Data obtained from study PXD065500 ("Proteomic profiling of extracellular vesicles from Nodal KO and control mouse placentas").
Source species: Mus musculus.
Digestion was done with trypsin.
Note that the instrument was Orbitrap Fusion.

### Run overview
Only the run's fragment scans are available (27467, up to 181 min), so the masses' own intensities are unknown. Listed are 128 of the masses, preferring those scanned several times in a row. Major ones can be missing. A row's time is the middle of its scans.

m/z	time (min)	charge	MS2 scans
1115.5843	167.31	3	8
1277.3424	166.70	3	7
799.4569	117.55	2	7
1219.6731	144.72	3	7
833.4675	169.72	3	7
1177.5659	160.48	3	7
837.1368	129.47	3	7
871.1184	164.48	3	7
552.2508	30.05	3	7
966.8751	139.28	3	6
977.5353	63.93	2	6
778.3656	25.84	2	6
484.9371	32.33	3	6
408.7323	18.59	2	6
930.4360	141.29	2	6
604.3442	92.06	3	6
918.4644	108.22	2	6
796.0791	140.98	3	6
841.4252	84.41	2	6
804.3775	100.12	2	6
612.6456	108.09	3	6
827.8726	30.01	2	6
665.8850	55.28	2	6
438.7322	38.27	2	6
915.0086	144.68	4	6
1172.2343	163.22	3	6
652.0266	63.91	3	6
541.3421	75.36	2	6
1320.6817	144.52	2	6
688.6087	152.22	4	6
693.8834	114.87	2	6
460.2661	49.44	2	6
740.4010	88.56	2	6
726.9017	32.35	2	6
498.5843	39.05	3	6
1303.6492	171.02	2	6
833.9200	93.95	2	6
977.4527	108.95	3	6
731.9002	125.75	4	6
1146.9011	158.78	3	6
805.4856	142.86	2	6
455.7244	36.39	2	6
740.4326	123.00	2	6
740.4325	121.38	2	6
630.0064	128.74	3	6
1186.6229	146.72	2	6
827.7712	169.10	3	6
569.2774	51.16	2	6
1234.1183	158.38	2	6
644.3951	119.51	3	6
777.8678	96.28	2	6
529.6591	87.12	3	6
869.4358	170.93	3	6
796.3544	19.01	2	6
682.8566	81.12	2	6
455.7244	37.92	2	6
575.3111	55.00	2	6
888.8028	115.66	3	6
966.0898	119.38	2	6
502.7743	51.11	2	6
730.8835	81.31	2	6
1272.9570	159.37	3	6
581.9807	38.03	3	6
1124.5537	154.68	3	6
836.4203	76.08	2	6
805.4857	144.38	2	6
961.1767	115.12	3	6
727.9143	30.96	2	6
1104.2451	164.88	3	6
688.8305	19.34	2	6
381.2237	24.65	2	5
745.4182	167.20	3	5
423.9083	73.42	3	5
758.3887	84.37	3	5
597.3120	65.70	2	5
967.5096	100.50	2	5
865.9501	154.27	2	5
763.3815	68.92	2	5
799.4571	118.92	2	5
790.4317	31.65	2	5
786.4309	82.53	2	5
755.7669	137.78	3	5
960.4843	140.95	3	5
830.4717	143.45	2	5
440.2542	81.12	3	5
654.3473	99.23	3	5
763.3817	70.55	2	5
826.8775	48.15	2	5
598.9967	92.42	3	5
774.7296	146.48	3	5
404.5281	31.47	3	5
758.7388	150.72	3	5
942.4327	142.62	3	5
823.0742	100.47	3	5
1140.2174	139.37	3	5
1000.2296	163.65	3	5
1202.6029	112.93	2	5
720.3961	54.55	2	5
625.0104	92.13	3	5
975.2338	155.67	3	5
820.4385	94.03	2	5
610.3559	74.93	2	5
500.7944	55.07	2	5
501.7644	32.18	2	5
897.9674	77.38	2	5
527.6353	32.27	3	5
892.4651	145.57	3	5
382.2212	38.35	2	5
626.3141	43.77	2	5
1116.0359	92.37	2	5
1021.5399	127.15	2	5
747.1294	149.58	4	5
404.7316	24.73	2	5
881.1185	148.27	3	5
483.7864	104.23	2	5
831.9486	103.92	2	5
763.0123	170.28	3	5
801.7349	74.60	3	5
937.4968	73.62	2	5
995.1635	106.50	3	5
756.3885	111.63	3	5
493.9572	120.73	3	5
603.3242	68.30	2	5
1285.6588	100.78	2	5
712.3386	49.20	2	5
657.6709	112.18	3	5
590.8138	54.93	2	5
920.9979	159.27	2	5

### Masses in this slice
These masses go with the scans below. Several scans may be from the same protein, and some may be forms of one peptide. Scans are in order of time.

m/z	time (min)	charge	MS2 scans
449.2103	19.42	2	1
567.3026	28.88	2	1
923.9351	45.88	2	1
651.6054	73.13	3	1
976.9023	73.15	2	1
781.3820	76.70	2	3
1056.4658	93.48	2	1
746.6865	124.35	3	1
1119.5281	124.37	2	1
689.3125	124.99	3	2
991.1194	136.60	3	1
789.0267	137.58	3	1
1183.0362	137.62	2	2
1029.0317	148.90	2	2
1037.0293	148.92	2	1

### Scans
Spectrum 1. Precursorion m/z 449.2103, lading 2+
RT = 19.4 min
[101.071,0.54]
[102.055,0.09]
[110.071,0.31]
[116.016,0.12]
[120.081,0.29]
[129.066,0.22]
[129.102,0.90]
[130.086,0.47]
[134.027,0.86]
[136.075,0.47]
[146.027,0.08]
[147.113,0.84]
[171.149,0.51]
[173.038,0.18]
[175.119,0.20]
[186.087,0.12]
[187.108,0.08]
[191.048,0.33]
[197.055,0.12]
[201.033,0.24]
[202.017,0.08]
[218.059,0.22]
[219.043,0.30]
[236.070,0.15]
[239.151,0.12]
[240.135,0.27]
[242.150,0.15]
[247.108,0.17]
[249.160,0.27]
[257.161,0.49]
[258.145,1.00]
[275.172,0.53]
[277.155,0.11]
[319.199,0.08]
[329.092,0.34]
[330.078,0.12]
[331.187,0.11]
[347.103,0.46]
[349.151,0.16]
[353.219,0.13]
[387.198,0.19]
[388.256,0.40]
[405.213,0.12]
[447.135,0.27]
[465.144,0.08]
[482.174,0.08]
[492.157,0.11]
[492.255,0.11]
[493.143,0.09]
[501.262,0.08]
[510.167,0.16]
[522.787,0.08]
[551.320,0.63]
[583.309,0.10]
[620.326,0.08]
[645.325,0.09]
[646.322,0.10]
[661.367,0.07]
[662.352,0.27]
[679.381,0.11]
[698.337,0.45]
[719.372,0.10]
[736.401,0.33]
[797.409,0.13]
Peaks accounted for:
147.11  y1
275.17  y2
388.26  y3
551.32  y4
679.38  y5
736.40  y6
219.04  b2
347.10  b3
510.17  b4
129.10  y1-H2O
130.09  y1-NH3
257.16  y2-H2O
258.15  y2-NH3
662.35  y5-NH3
719.37  y6-NH3
201.03  b2-H2O
329.09  b3-H2O
330.08  b3-NH3
492.16  b4-H2O
493.14  b4-NH3
134.03  a1
191.05  a2
482.17  a4
186.09  int(GQ)
242.15  int(IQ)
249.16  int(YI-CO)
277.16  int(YI)
349.15  int(GQY)
405.21  int(QYI)
101.07  Imm-Q
136.08  Imm-Y
ID: C[+58.0055]GQYIQK
Confidence in the match: fairly confident
Other contenders: none in contention

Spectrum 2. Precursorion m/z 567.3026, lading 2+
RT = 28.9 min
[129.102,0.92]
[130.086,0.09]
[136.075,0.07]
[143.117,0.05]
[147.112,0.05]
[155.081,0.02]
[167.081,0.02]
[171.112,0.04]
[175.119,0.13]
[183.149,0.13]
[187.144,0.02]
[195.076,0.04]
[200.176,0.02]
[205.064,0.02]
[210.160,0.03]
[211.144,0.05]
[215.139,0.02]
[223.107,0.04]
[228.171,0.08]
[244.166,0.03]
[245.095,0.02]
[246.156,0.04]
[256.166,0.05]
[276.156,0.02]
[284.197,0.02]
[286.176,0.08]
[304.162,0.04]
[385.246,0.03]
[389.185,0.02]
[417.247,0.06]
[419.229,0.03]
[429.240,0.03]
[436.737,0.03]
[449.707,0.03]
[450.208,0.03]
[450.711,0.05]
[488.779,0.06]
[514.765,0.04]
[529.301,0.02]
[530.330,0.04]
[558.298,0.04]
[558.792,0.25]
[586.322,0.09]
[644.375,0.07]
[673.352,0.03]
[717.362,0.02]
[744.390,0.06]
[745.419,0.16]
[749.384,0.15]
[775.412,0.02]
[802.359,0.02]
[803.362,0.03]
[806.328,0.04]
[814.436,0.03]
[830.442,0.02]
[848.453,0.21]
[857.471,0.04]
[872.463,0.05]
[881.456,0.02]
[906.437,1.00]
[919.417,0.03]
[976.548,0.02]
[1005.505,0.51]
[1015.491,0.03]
Peaks accounted for:
175.12  y1
304.16  y2
417.25  y3
530.33  y4
644.38  y5
745.42  y6
906.44  y7
1005.51  y8
228.17  b2
389.19  b3
717.36  b6
830.44  b7
210.16  b2-H2O
211.14  b2-NH3
200.18  a2
558.30  precursor-H2O(2+)
558.79  precursor-NH3(2+)
ID: KVC[+58.0055]TNIIER
Confidence in the match: fairly confident
Other contenders: none in contention

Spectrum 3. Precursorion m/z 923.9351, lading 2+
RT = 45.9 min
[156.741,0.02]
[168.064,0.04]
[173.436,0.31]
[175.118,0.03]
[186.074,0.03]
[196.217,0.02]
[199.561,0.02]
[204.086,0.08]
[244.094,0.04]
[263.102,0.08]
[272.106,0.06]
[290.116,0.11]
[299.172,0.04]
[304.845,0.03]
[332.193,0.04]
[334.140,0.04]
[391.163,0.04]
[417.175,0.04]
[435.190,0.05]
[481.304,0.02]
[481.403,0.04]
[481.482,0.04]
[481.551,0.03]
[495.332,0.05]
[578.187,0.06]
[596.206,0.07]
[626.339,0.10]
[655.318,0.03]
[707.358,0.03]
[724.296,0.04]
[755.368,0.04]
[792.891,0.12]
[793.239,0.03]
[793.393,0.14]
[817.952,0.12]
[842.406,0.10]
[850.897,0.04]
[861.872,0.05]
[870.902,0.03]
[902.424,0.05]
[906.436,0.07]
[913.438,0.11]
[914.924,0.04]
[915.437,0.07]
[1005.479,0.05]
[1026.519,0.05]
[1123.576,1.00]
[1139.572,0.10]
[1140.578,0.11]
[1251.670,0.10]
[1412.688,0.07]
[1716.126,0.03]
Peaks accounted for:
175.12  y1
755.37  y6
842.41  y7
913.44  y8
1026.52  y9
1123.58  y10
1251.67  y11
626.34  y11(2+)
1412.69  y12
792.89  y14(2+)
263.10  b2
334.14  b3
435.19  b4
596.21  b5
724.30  b6
1005.48  b9
417.18  b4-H2O
578.19  b5-H2O
914.92  precursor-H2O(2+)
915.44  precursor-NH3(2+)
290.12  int(C[+58.0055]K)
391.16  int(TC[+58.0055]K)
793.39  y14(2+) isotope
ID: FDATC[+58.0055]KPLASTTQYSR
Confidence in the match: fairly confident
Other contenders: none in contention

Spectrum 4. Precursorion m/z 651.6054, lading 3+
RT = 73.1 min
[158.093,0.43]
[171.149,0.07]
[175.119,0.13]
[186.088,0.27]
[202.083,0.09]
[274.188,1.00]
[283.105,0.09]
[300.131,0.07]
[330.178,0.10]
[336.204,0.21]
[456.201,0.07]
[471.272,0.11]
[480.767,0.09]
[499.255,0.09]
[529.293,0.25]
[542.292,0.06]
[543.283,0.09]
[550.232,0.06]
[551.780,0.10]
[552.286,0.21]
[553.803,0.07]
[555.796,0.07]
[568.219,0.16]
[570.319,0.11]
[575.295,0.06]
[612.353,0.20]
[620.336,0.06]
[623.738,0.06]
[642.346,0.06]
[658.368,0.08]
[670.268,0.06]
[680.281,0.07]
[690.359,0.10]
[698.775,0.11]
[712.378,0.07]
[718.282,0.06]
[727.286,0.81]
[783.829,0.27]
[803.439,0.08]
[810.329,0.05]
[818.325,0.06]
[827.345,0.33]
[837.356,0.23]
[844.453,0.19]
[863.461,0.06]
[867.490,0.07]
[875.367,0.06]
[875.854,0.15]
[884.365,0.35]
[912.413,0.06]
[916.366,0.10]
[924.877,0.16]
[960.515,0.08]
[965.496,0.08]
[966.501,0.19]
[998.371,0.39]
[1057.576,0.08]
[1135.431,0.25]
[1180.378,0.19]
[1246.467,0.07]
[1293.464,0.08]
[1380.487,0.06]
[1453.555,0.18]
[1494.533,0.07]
Peaks accounted for:
175.12  y1
274.19  y2
550.23  y4
837.36  y6
998.37  y7
1135.43  y8
568.22  y8(2+)
670.27  y10(2+)
698.78  y11(2+)
1453.56  y12
727.29  y12(2+)
783.83  y13(2+)
827.35  y14(2+)
884.37  y15(2+)
186.09  b2
300.13  b3
718.28  y12-H2O(2+)
875.37  y15-H2O(2+)
875.85  y15-NH3(2+)
283.11  b3-NH3
158.09  a2
202.08  int(NS)
ID: NANSLGGGFHC[+58.0055]WTC[+58.0055]DVR
Confidence in the match: fairly confident
Other contenders: none in contention

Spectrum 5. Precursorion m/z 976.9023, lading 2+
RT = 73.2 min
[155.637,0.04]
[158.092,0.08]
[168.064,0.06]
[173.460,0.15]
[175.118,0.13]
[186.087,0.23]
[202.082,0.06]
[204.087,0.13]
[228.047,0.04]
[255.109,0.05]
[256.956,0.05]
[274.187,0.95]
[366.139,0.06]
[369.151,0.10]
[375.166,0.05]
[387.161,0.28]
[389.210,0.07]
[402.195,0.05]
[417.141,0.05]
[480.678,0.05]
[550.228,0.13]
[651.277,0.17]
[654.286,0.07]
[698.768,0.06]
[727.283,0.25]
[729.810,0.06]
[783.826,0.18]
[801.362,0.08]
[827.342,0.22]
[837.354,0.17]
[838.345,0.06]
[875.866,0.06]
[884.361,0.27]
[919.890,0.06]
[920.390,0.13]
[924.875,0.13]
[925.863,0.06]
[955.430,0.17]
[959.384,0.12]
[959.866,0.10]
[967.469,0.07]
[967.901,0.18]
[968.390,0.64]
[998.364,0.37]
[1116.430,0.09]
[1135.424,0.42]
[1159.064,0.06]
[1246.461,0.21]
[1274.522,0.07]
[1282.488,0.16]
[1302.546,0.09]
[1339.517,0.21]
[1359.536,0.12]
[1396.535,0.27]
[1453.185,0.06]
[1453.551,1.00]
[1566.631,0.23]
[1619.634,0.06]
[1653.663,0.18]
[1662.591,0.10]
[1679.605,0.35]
Same neutral mass as scan 4, at another charge and at about the same time. The peaks in common include scan 4's y7, y8, y11(2+), y12, y12(2+), y13(2+), y14(2+) and y15(2+).
Peaks accounted for:
175.12  y1
274.19  y2
389.21  y3
550.23  y4
651.28  y5
837.35  y6
998.36  y7
1135.42  y8
1282.49  y9
1339.52  y10
1396.54  y11
698.77  y11(2+)
1453.55  y12
727.28  y12(2+)
1566.63  y13
783.83  y13(2+)
1653.66  y14
827.34  y14(2+)
884.36  y15(2+)
919.89  y16(2+)
186.09  b2
387.16  b4
955.43  b10
1116.43  b11
1302.55  b12
1679.61  b15
369.15  b4-H2O
654.29  b8-NH3
801.36  b9-NH3
1662.59  b15-NH3
158.09  a2
1274.52  a12
967.90  precursor-H2O(2+)
968.39  precursor-NH3(2+)
202.08  int(NS)
838.35  y6 isotope
ID: NANSLGGGFHC[+58.0055]WTC[+58.0055]DVR
Confidence in the match: fairly confident
Other contenders: none in contention

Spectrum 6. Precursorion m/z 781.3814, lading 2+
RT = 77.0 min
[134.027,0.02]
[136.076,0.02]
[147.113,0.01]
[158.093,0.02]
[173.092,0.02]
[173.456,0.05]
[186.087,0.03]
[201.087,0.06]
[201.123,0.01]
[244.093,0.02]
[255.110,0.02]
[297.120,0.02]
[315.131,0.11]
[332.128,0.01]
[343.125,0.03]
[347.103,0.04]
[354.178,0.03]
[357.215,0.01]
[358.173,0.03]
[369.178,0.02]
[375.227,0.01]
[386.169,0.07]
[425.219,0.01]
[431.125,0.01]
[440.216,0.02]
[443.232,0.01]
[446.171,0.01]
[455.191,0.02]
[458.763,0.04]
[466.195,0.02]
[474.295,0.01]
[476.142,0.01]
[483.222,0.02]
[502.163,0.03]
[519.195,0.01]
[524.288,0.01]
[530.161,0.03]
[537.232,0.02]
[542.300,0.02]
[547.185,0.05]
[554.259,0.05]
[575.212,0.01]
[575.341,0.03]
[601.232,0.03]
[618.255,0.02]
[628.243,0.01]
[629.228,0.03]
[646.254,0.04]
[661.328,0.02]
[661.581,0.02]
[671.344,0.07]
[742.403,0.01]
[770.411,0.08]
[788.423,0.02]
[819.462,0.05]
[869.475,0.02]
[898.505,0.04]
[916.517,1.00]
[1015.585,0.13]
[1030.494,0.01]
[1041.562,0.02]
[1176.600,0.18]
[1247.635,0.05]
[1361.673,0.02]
Peaks accounted for:
147.11  y1
375.23  y3
474.30  y4
575.34  y5
819.46  y7
916.52  y8
458.76  y8(2+)
1015.59  y9
1176.60  y10
1247.64  y11
1361.67  y12
201.09  b2
315.13  b3
386.17  b4
547.19  b5
646.25  b6
357.22  y3-H2O
898.51  y8-H2O
297.12  b3-H2O
530.16  b5-NH3
628.24  b6-H2O
629.23  b6-NH3
173.09  a2
358.17  a4
519.20  a5
618.26  a6
158.09  int(NA-CO)
186.09  int(NA)
201.12  int(TV)
244.09  int(EN)
332.13  int(AC[+58.0055]V)
347.10  int(NAC[+58.0055])
443.23  int(PPFT)
446.17  int(NAC[+58.0055]V)
455.19  int(C[+58.0055]VPP)
476.14  int(ENAC[+58.0055])
542.30  int(PPFTV)
671.34  int(PPFTVE)
ID: AENAC[+58.0055]VPPFTVEVK
Confidence in the match: fairly confident
Other contenders: none in contention

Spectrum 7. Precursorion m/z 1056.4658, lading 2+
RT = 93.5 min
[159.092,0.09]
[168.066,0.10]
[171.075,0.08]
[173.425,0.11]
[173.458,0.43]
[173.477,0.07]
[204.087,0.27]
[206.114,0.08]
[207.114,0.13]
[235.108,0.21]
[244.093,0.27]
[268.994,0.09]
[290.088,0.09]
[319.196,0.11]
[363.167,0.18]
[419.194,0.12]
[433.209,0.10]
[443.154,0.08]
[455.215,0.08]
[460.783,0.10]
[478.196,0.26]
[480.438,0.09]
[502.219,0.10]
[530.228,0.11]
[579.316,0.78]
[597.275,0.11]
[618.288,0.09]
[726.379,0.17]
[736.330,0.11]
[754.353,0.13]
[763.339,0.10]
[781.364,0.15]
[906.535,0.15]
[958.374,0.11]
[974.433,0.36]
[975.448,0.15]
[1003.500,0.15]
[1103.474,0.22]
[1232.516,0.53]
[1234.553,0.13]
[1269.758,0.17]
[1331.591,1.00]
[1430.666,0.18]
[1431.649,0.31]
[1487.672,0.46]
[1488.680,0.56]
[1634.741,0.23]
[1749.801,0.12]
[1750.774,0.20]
Peaks accounted for:
319.20  y3
579.32  y5
726.38  y6
974.43  y8
1103.47  y9
1232.52  y10
1331.59  y11
1430.67  y12
1487.67  y13
1634.74  y14
235.11  b2
363.17  b3
478.20  b4
781.36  b7
763.34  b7-H2O
207.11  a2
244.09  int(QD)
419.19  int(DFGV)
433.21  int(PYTA)
975.45  y8 isotope
1488.68  y13 isotope
ID: YAQDFGVVEESC[+58.0055]FPYTAK
Confidence in the match: fairly confident
Other contenders: none in contention

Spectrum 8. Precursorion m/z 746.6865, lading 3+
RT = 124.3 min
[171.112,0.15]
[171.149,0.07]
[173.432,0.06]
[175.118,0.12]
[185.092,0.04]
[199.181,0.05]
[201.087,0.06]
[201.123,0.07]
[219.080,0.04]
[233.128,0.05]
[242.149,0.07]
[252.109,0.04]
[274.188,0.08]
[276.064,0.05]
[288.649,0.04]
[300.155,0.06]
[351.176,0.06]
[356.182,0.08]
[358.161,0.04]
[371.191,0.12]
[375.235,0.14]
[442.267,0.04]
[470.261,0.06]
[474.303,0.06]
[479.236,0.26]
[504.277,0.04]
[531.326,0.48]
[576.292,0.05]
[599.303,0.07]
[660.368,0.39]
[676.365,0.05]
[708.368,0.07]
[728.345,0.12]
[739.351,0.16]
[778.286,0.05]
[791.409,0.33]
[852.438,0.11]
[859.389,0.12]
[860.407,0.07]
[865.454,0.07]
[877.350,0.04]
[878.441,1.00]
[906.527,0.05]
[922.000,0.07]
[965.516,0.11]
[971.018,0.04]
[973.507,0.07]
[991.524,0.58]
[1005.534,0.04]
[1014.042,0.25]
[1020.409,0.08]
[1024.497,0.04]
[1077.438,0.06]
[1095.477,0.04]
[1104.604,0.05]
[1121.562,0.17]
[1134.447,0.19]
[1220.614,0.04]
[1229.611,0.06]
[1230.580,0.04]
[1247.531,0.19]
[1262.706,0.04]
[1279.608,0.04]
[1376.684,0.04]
Peaks accounted for:
175.12  y1
274.19  y2
375.24  y3
474.30  y4
531.33  y5
660.37  y6
791.41  y7
878.44  y8
991.52  y9
1104.60  y10
171.11  b2
242.15  b3
371.19  b4
470.26  b5
599.30  b6
728.35  b7
859.39  b8
1020.41  b9
1134.45  b10
1247.53  b11
973.51  y9-H2O
442.27  a5
201.09  int(AE)
201.12  int(LS)
219.08  int(SM)
276.06  int(C[+58.0055]N)
300.16  int(VAE)
358.16  int(EVE)
860.41  b8 isotope
ID: AVAEVEEMC[+58.0055]NILSMEGVTVR
Confidence in the match: fairly confident
Other contenders: none in contention

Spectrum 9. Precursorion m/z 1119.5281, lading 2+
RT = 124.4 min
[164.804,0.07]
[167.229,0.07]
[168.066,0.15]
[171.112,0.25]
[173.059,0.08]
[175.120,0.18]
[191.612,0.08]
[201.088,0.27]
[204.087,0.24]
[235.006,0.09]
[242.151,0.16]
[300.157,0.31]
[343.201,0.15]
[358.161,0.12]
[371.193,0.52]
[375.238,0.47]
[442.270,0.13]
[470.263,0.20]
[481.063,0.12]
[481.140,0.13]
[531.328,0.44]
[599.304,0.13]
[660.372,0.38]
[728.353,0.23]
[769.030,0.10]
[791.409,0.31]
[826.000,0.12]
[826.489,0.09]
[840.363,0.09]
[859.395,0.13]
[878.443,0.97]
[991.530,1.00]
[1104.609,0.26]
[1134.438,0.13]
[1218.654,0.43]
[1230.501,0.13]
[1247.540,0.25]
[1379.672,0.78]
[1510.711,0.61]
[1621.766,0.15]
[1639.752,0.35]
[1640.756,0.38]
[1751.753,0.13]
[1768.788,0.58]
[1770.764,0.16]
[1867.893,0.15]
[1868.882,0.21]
The same neutral mass as scan 8, at another charge and at about the same time. Shared peaks include that scan's y1, y3, y5, y6, y7, y8, y9 and y10.
Peaks accounted for:
175.12  y1
375.24  y3
531.33  y5
660.37  y6
791.41  y7
878.44  y8
991.53  y9
1104.61  y10
1218.65  y11
1379.67  y12
1510.71  y13
1639.75  y14
1768.79  y15
1867.89  y16
171.11  b2
242.15  b3
371.19  b4
470.26  b5
599.30  b6
728.35  b7
859.40  b8
1134.44  b10
1247.54  b11
1621.77  y14-H2O
1751.75  y15-NH3
1230.50  b11-NH3
343.20  a4
442.27  a5
201.09  int(AE)
300.16  int(VAE)
358.16  int(EVE)
1640.76  y14 isotope
1868.88  y16 isotope
ID: AVAEVEEMC[+58.0055]NILSMEGVTVR
Confidence in the match: fairly confident
Other contenders: none in contention

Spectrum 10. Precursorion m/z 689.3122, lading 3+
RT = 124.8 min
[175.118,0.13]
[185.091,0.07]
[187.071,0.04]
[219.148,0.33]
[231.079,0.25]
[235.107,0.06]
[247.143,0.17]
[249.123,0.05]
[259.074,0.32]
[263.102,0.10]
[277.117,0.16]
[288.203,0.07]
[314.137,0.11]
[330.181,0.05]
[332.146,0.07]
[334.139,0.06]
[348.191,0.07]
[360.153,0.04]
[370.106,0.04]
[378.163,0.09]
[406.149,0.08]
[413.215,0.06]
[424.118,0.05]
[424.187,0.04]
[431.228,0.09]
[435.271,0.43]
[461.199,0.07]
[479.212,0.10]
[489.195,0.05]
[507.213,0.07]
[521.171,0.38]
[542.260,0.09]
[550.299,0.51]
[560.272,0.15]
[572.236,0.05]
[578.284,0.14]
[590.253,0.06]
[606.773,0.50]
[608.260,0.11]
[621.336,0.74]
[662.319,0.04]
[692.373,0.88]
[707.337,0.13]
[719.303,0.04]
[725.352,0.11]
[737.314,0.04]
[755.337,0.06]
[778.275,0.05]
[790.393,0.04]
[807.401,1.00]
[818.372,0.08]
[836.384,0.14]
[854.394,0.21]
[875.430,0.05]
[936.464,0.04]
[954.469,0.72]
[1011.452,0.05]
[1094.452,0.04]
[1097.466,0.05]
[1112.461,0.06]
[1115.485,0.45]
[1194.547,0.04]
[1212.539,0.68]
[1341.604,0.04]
Peaks accounted for:
175.12  y1
288.20  y2
435.27  y3
550.30  y4
621.34  y5
692.37  y6
807.40  y7
954.47  y8
1115.49  y9
1212.54  y10
606.77  y10(2+)
247.14  b2
348.19  b3
578.28  b5
725.35  b6
854.39  b7
1112.46  b9
936.46  y8-H2O
1097.47  y9-H2O
330.18  b3-H2O
431.23  b4-H2O
560.27  b5-H2O
707.34  b6-H2O
836.38  b7-H2O
1094.45  b9-H2O
219.15  a2
187.07  int(DA)
231.08  int(PC[+58.0055]-CO)
235.11  int(FD-CO)
249.12  int(EF-CO)
259.07  int(PC[+58.0055])
263.10  int(FD)
277.12  int(EF)
314.14  int(TTE-H2O)
332.15  int(TTE)
334.14  int(FDA)
360.15  int(TEF-H2O)
378.16  int(TEF)
406.15  int(PC[+58.0055]F)
424.12  int(C[+58.0055]FD)
479.21  int(TTEF)
507.21  int(TEFE)
521.17  int(PC[+58.0055]FD)
ID: FVTTEFEPC[+58.0055]FDAADFIR
Confidence in the match: fairly confident
Other contenders: none in contention

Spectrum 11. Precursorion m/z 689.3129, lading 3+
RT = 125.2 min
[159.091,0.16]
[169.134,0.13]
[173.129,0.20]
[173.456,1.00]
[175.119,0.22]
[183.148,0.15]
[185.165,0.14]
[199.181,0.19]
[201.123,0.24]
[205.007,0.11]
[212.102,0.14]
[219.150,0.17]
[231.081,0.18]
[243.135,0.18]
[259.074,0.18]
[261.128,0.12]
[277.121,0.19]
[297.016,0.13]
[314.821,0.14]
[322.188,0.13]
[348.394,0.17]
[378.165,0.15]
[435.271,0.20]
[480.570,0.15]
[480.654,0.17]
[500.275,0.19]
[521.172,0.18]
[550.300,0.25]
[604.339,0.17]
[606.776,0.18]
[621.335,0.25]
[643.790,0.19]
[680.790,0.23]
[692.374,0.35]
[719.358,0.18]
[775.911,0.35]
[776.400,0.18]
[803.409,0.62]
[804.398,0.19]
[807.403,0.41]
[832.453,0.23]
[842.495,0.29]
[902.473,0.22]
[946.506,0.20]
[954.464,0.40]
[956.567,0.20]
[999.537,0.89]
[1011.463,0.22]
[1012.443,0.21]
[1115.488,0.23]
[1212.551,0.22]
Same precursor as scan 10 and at about the same time. The peaks in common include scan 10's y4, y5, y6, y7, y8, y9, y10 and y10(2+).
Peaks accounted for:
175.12  y1
435.27  y3
550.30  y4
621.34  y5
692.37  y6
807.40  y7
954.46  y8
1115.49  y9
1212.55  y10
606.78  y10(2+)
219.15  a2
378.17  int(TEF)
521.17  int(PC[+58.0055]FD)
ID: FVTTEFEPC[+58.0055]FDAADFIR
Confidence in the match: fairly confident
Other contenders: none in contention

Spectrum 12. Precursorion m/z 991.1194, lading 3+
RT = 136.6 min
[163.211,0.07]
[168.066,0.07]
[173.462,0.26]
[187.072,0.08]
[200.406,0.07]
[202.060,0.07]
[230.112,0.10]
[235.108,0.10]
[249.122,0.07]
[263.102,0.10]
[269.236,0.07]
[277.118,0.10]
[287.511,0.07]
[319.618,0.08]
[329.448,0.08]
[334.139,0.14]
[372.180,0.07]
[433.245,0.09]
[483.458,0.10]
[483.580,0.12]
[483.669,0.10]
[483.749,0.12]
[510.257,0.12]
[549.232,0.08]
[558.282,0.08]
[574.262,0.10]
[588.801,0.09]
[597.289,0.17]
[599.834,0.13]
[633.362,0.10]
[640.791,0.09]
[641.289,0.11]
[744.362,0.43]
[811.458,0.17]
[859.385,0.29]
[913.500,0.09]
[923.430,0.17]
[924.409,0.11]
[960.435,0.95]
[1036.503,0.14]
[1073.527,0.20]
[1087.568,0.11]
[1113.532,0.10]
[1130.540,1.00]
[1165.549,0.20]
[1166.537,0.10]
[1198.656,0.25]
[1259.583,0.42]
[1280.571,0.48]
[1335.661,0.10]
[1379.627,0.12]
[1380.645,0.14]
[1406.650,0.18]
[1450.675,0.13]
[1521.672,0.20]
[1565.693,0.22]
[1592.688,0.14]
Peaks accounted for:
510.26  y4
597.29  y5
744.36  y6
859.39  y7
960.44  y8
1073.53  y9
1130.54  y10
1259.58  y11
1406.65  y12
1521.67  y13
633.36  b5
923.43  b7
1036.50  b8
1165.55  b9
1280.57  b10
640.79  b10(2+)
1379.63  b11
1450.68  b12
1565.69  b13
187.07  int(AD)
235.11  int(FS)
249.12  int(TF)
263.10  int(DF)
277.12  int(FE)
334.14  int(ADF)
372.18  int(ELE)
641.29  b10(2+) isotope
1166.54  b9 isotope
1380.65  b11 isotope
ID: LKIYDC[+58.0055]ELEDVADFEGLTDFSDTFK
Confidence in the match: fairly confident
Other contenders: none in contention

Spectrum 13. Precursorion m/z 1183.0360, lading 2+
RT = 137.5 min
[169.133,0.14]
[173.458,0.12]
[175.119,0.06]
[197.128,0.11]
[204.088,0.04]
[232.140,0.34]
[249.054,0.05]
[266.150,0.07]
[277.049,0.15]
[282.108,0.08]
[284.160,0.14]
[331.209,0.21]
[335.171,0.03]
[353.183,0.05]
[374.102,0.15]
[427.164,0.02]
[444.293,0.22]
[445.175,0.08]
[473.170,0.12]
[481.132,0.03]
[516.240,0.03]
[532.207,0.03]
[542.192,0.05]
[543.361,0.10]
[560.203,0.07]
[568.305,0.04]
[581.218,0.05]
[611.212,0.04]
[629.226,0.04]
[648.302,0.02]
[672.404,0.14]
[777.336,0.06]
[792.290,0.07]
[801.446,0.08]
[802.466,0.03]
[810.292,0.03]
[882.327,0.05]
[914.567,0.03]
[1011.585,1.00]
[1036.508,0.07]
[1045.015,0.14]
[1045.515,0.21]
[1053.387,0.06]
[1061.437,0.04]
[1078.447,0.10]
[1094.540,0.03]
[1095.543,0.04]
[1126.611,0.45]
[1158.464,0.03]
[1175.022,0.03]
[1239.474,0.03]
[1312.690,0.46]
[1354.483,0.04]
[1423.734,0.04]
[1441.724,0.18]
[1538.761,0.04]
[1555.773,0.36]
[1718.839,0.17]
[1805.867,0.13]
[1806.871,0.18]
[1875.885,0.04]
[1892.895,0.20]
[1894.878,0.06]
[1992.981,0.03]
Peaks accounted for:
175.12  y1
232.14  y2
331.21  y3
444.29  y4
543.36  y5
672.40  y6
801.45  y7
1011.59  y9
1126.61  y10
1312.69  y11
1441.72  y12
1555.77  y13
1718.84  y14
1805.87  y15
1892.90  y16
1045.02  y18(2+)
277.05  b2
374.10  b3
473.17  b4
560.20  b5
810.29  b7
1053.39  b9
1354.48  b11
1423.73  y12-H2O
1538.76  y13-NH3
1875.89  y16-NH3
1036.51  y18-NH3(2+)
542.19  b5-H2O
629.23  b6-H2O
792.29  b7-H2O
249.05  a2
445.18  a4
532.21  a5
169.13  int(PV-CO)
197.13  int(PV)
266.15  int(PVS-H2O)
284.16  int(PVS)
568.31  int(PLEEV)
648.30  int(PVSSYN)
1045.52  y18(2+) isotope
1806.87  y15 isotope
ID: DC[+58.0055]PVSSYNEWDPLEEVIVGR
Confidence in the match: fairly confident
Other contenders: none in contention

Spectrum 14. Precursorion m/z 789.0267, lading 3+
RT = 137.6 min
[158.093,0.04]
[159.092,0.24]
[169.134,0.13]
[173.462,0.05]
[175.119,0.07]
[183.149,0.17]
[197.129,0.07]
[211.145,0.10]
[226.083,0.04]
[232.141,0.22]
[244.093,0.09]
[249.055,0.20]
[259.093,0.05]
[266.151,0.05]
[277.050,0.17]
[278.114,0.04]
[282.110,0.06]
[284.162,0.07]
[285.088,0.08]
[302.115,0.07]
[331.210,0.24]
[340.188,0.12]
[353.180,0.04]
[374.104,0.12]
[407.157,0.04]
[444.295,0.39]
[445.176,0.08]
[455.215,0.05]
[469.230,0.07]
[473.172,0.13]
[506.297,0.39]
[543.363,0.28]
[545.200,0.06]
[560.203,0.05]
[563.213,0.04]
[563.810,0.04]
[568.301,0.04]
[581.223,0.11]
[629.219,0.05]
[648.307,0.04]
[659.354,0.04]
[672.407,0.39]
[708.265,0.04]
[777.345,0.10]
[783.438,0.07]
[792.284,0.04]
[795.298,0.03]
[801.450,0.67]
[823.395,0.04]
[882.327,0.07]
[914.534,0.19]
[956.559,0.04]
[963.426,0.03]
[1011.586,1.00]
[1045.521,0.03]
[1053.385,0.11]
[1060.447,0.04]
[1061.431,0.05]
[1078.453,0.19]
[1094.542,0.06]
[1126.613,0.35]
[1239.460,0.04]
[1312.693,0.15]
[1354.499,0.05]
Same neutral mass as scan 13, in a different charge state and at about the same time. Shared peaks include scan 13's y3, y4, y5, y6, y7, y9, y10 and y11.
Peaks accounted for:
175.12  y1
232.14  y2
331.21  y3
444.30  y4
543.36  y5
672.41  y6
801.45  y7
914.53  y8
1011.59  y9
506.30  y9(2+)
1126.61  y10
563.81  y10(2+)
1312.69  y11
277.05  b2
374.10  b3
473.17  b4
560.20  b5
1053.39  b9
1239.46  b10
1354.50  b11
158.09  y1-NH3
783.44  y7-H2O
792.28  b7-H2O
249.06  a2
445.18  a4
169.13  int(PV-CO)
183.15  int(PL-CO)
197.13  int(PV)
211.15  int(PL)
226.08  int(NE-H2O)
244.09  int(NE)
259.09  int(EE)
266.15  int(PVS-H2O)
278.11  int(YN)
284.16  int(PVS)
302.12  int(WD)
340.19  int(PLE)
407.16  int(YNE)
455.22  int(DPLE)
469.23  int(PLEE)
545.20  int(NEWD)
568.30  int(PLEEV)
648.31  int(PVSSYN)
159.09  Imm-W
ID: DC[+58.0055]PVSSYNEWDPLEEVIVGR
Confidence in the match: fairly confident
Other contenders: none in contention

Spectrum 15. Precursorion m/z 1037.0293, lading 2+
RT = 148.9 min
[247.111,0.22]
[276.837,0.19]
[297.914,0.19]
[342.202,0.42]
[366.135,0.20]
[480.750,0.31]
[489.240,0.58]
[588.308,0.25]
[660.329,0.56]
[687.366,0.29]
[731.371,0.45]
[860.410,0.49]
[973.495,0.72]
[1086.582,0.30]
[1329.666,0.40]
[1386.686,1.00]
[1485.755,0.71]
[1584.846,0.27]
Peaks accounted for:
660.33  y5
731.37  y6
860.41  y7
973.50  y8
1086.58  y9
1329.67  y11
1386.69  y12
1485.76  y13
342.20  b3
489.24  b4
588.31  b5
247.11  int(M[Oxidation]V)
ID: DILM[Oxidation]VVGNEIIEAPMAWR
Confidence in the match: confident
Other contenders: none in contention

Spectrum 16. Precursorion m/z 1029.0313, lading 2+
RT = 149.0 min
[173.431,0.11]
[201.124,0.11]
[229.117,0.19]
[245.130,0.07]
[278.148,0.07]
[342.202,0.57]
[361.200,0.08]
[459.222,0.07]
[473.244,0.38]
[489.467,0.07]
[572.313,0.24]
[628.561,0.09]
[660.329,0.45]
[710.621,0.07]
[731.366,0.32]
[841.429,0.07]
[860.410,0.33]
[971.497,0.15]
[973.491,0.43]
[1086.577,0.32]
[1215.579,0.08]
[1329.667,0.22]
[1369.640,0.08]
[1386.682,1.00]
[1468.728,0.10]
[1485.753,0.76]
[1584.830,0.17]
Compared with scan 15, this peptide measures about 16.00 Da lighter. Recurring here: scan 15's y5, y6, y7, y8, y9, y11, y12 and y13. Shifted by that mass: that scan's b4 to 473.24, b5 to 572.31.
Peaks accounted for:
361.20  y2
660.33  y5
731.37  y6
860.41  y7
973.49  y8
1086.58  y9
1329.67  y11
1386.68  y12
1485.75  y13
1584.83  y14
229.12  b2
342.20  b3
473.24  b4
572.31  b5
971.50  b9
1369.64  y12-NH3
1468.73  y13-NH3
201.12  a2
245.13  int(LM)
ID: DILMVVGNEIIEAPMAWR
Confidence in the match: confident
Other contenders: none in contention

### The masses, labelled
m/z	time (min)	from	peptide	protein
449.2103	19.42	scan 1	C[+58.0055]GQYIQK	Myof
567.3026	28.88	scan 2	KVC[+58.0055]TNIIER	Myof
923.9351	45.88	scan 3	FDATC[+58.0055]KPLASTTQYSR	Myof
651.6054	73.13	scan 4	NANSLGGGFHC[+58.0055]WTC[+58.0055]DVR	Gatm
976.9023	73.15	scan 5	NANSLGGGFHC[+58.0055]WTC[+58.0055]DVR	Gatm
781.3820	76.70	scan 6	AENAC[+58.0055]VPPFTVEVK	Gatm
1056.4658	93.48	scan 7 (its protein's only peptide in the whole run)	YAQDFGVVEESC[+58.0055]FPYTAK	Ctsc (rests on one peptide)
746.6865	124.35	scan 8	AVAEVEEMC[+58.0055]NILSMEGVTVR	Gatm
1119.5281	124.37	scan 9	AVAEVEEMC[+58.0055]NILSMEGVTVR	Gatm
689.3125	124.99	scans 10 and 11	FVTTEFEPC[+58.0055]FDAADFIR	Gatm
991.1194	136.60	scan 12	LKIYDC[+58.0055]ELEDVADFEGLTDFSDTFK	Myof
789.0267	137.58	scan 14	DC[+58.0055]PVSSYNEWDPLEEVIVGR	Gatm
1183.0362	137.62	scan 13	DC[+58.0055]PVSSYNEWDPLEEVIVGR	Gatm
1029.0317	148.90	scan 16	DILMVVGNEIIEAPMAWR	Gatm
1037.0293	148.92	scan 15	DILM[Oxidation]VVGNEIIEAPMAWR	Gatm

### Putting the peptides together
- Scans 1, 2, 3 and 12: 4 peptides of Myoferlin (Myof, Q69ZN7). These scans cover residues 407-415, 593-608, 1454-1460 and 1465-1489 of its 2048 residues.
- Scans 4, 5, 6, 8, 9, 10, 11, 13, 14, 15 and 16: 6 peptides of Glycine amidinotransferase, mitochondrial (Gatm, Q9D964). These scans cover residues 63-96, 123-142, 170-187, 244-260 and 397-413 of its 423 residues.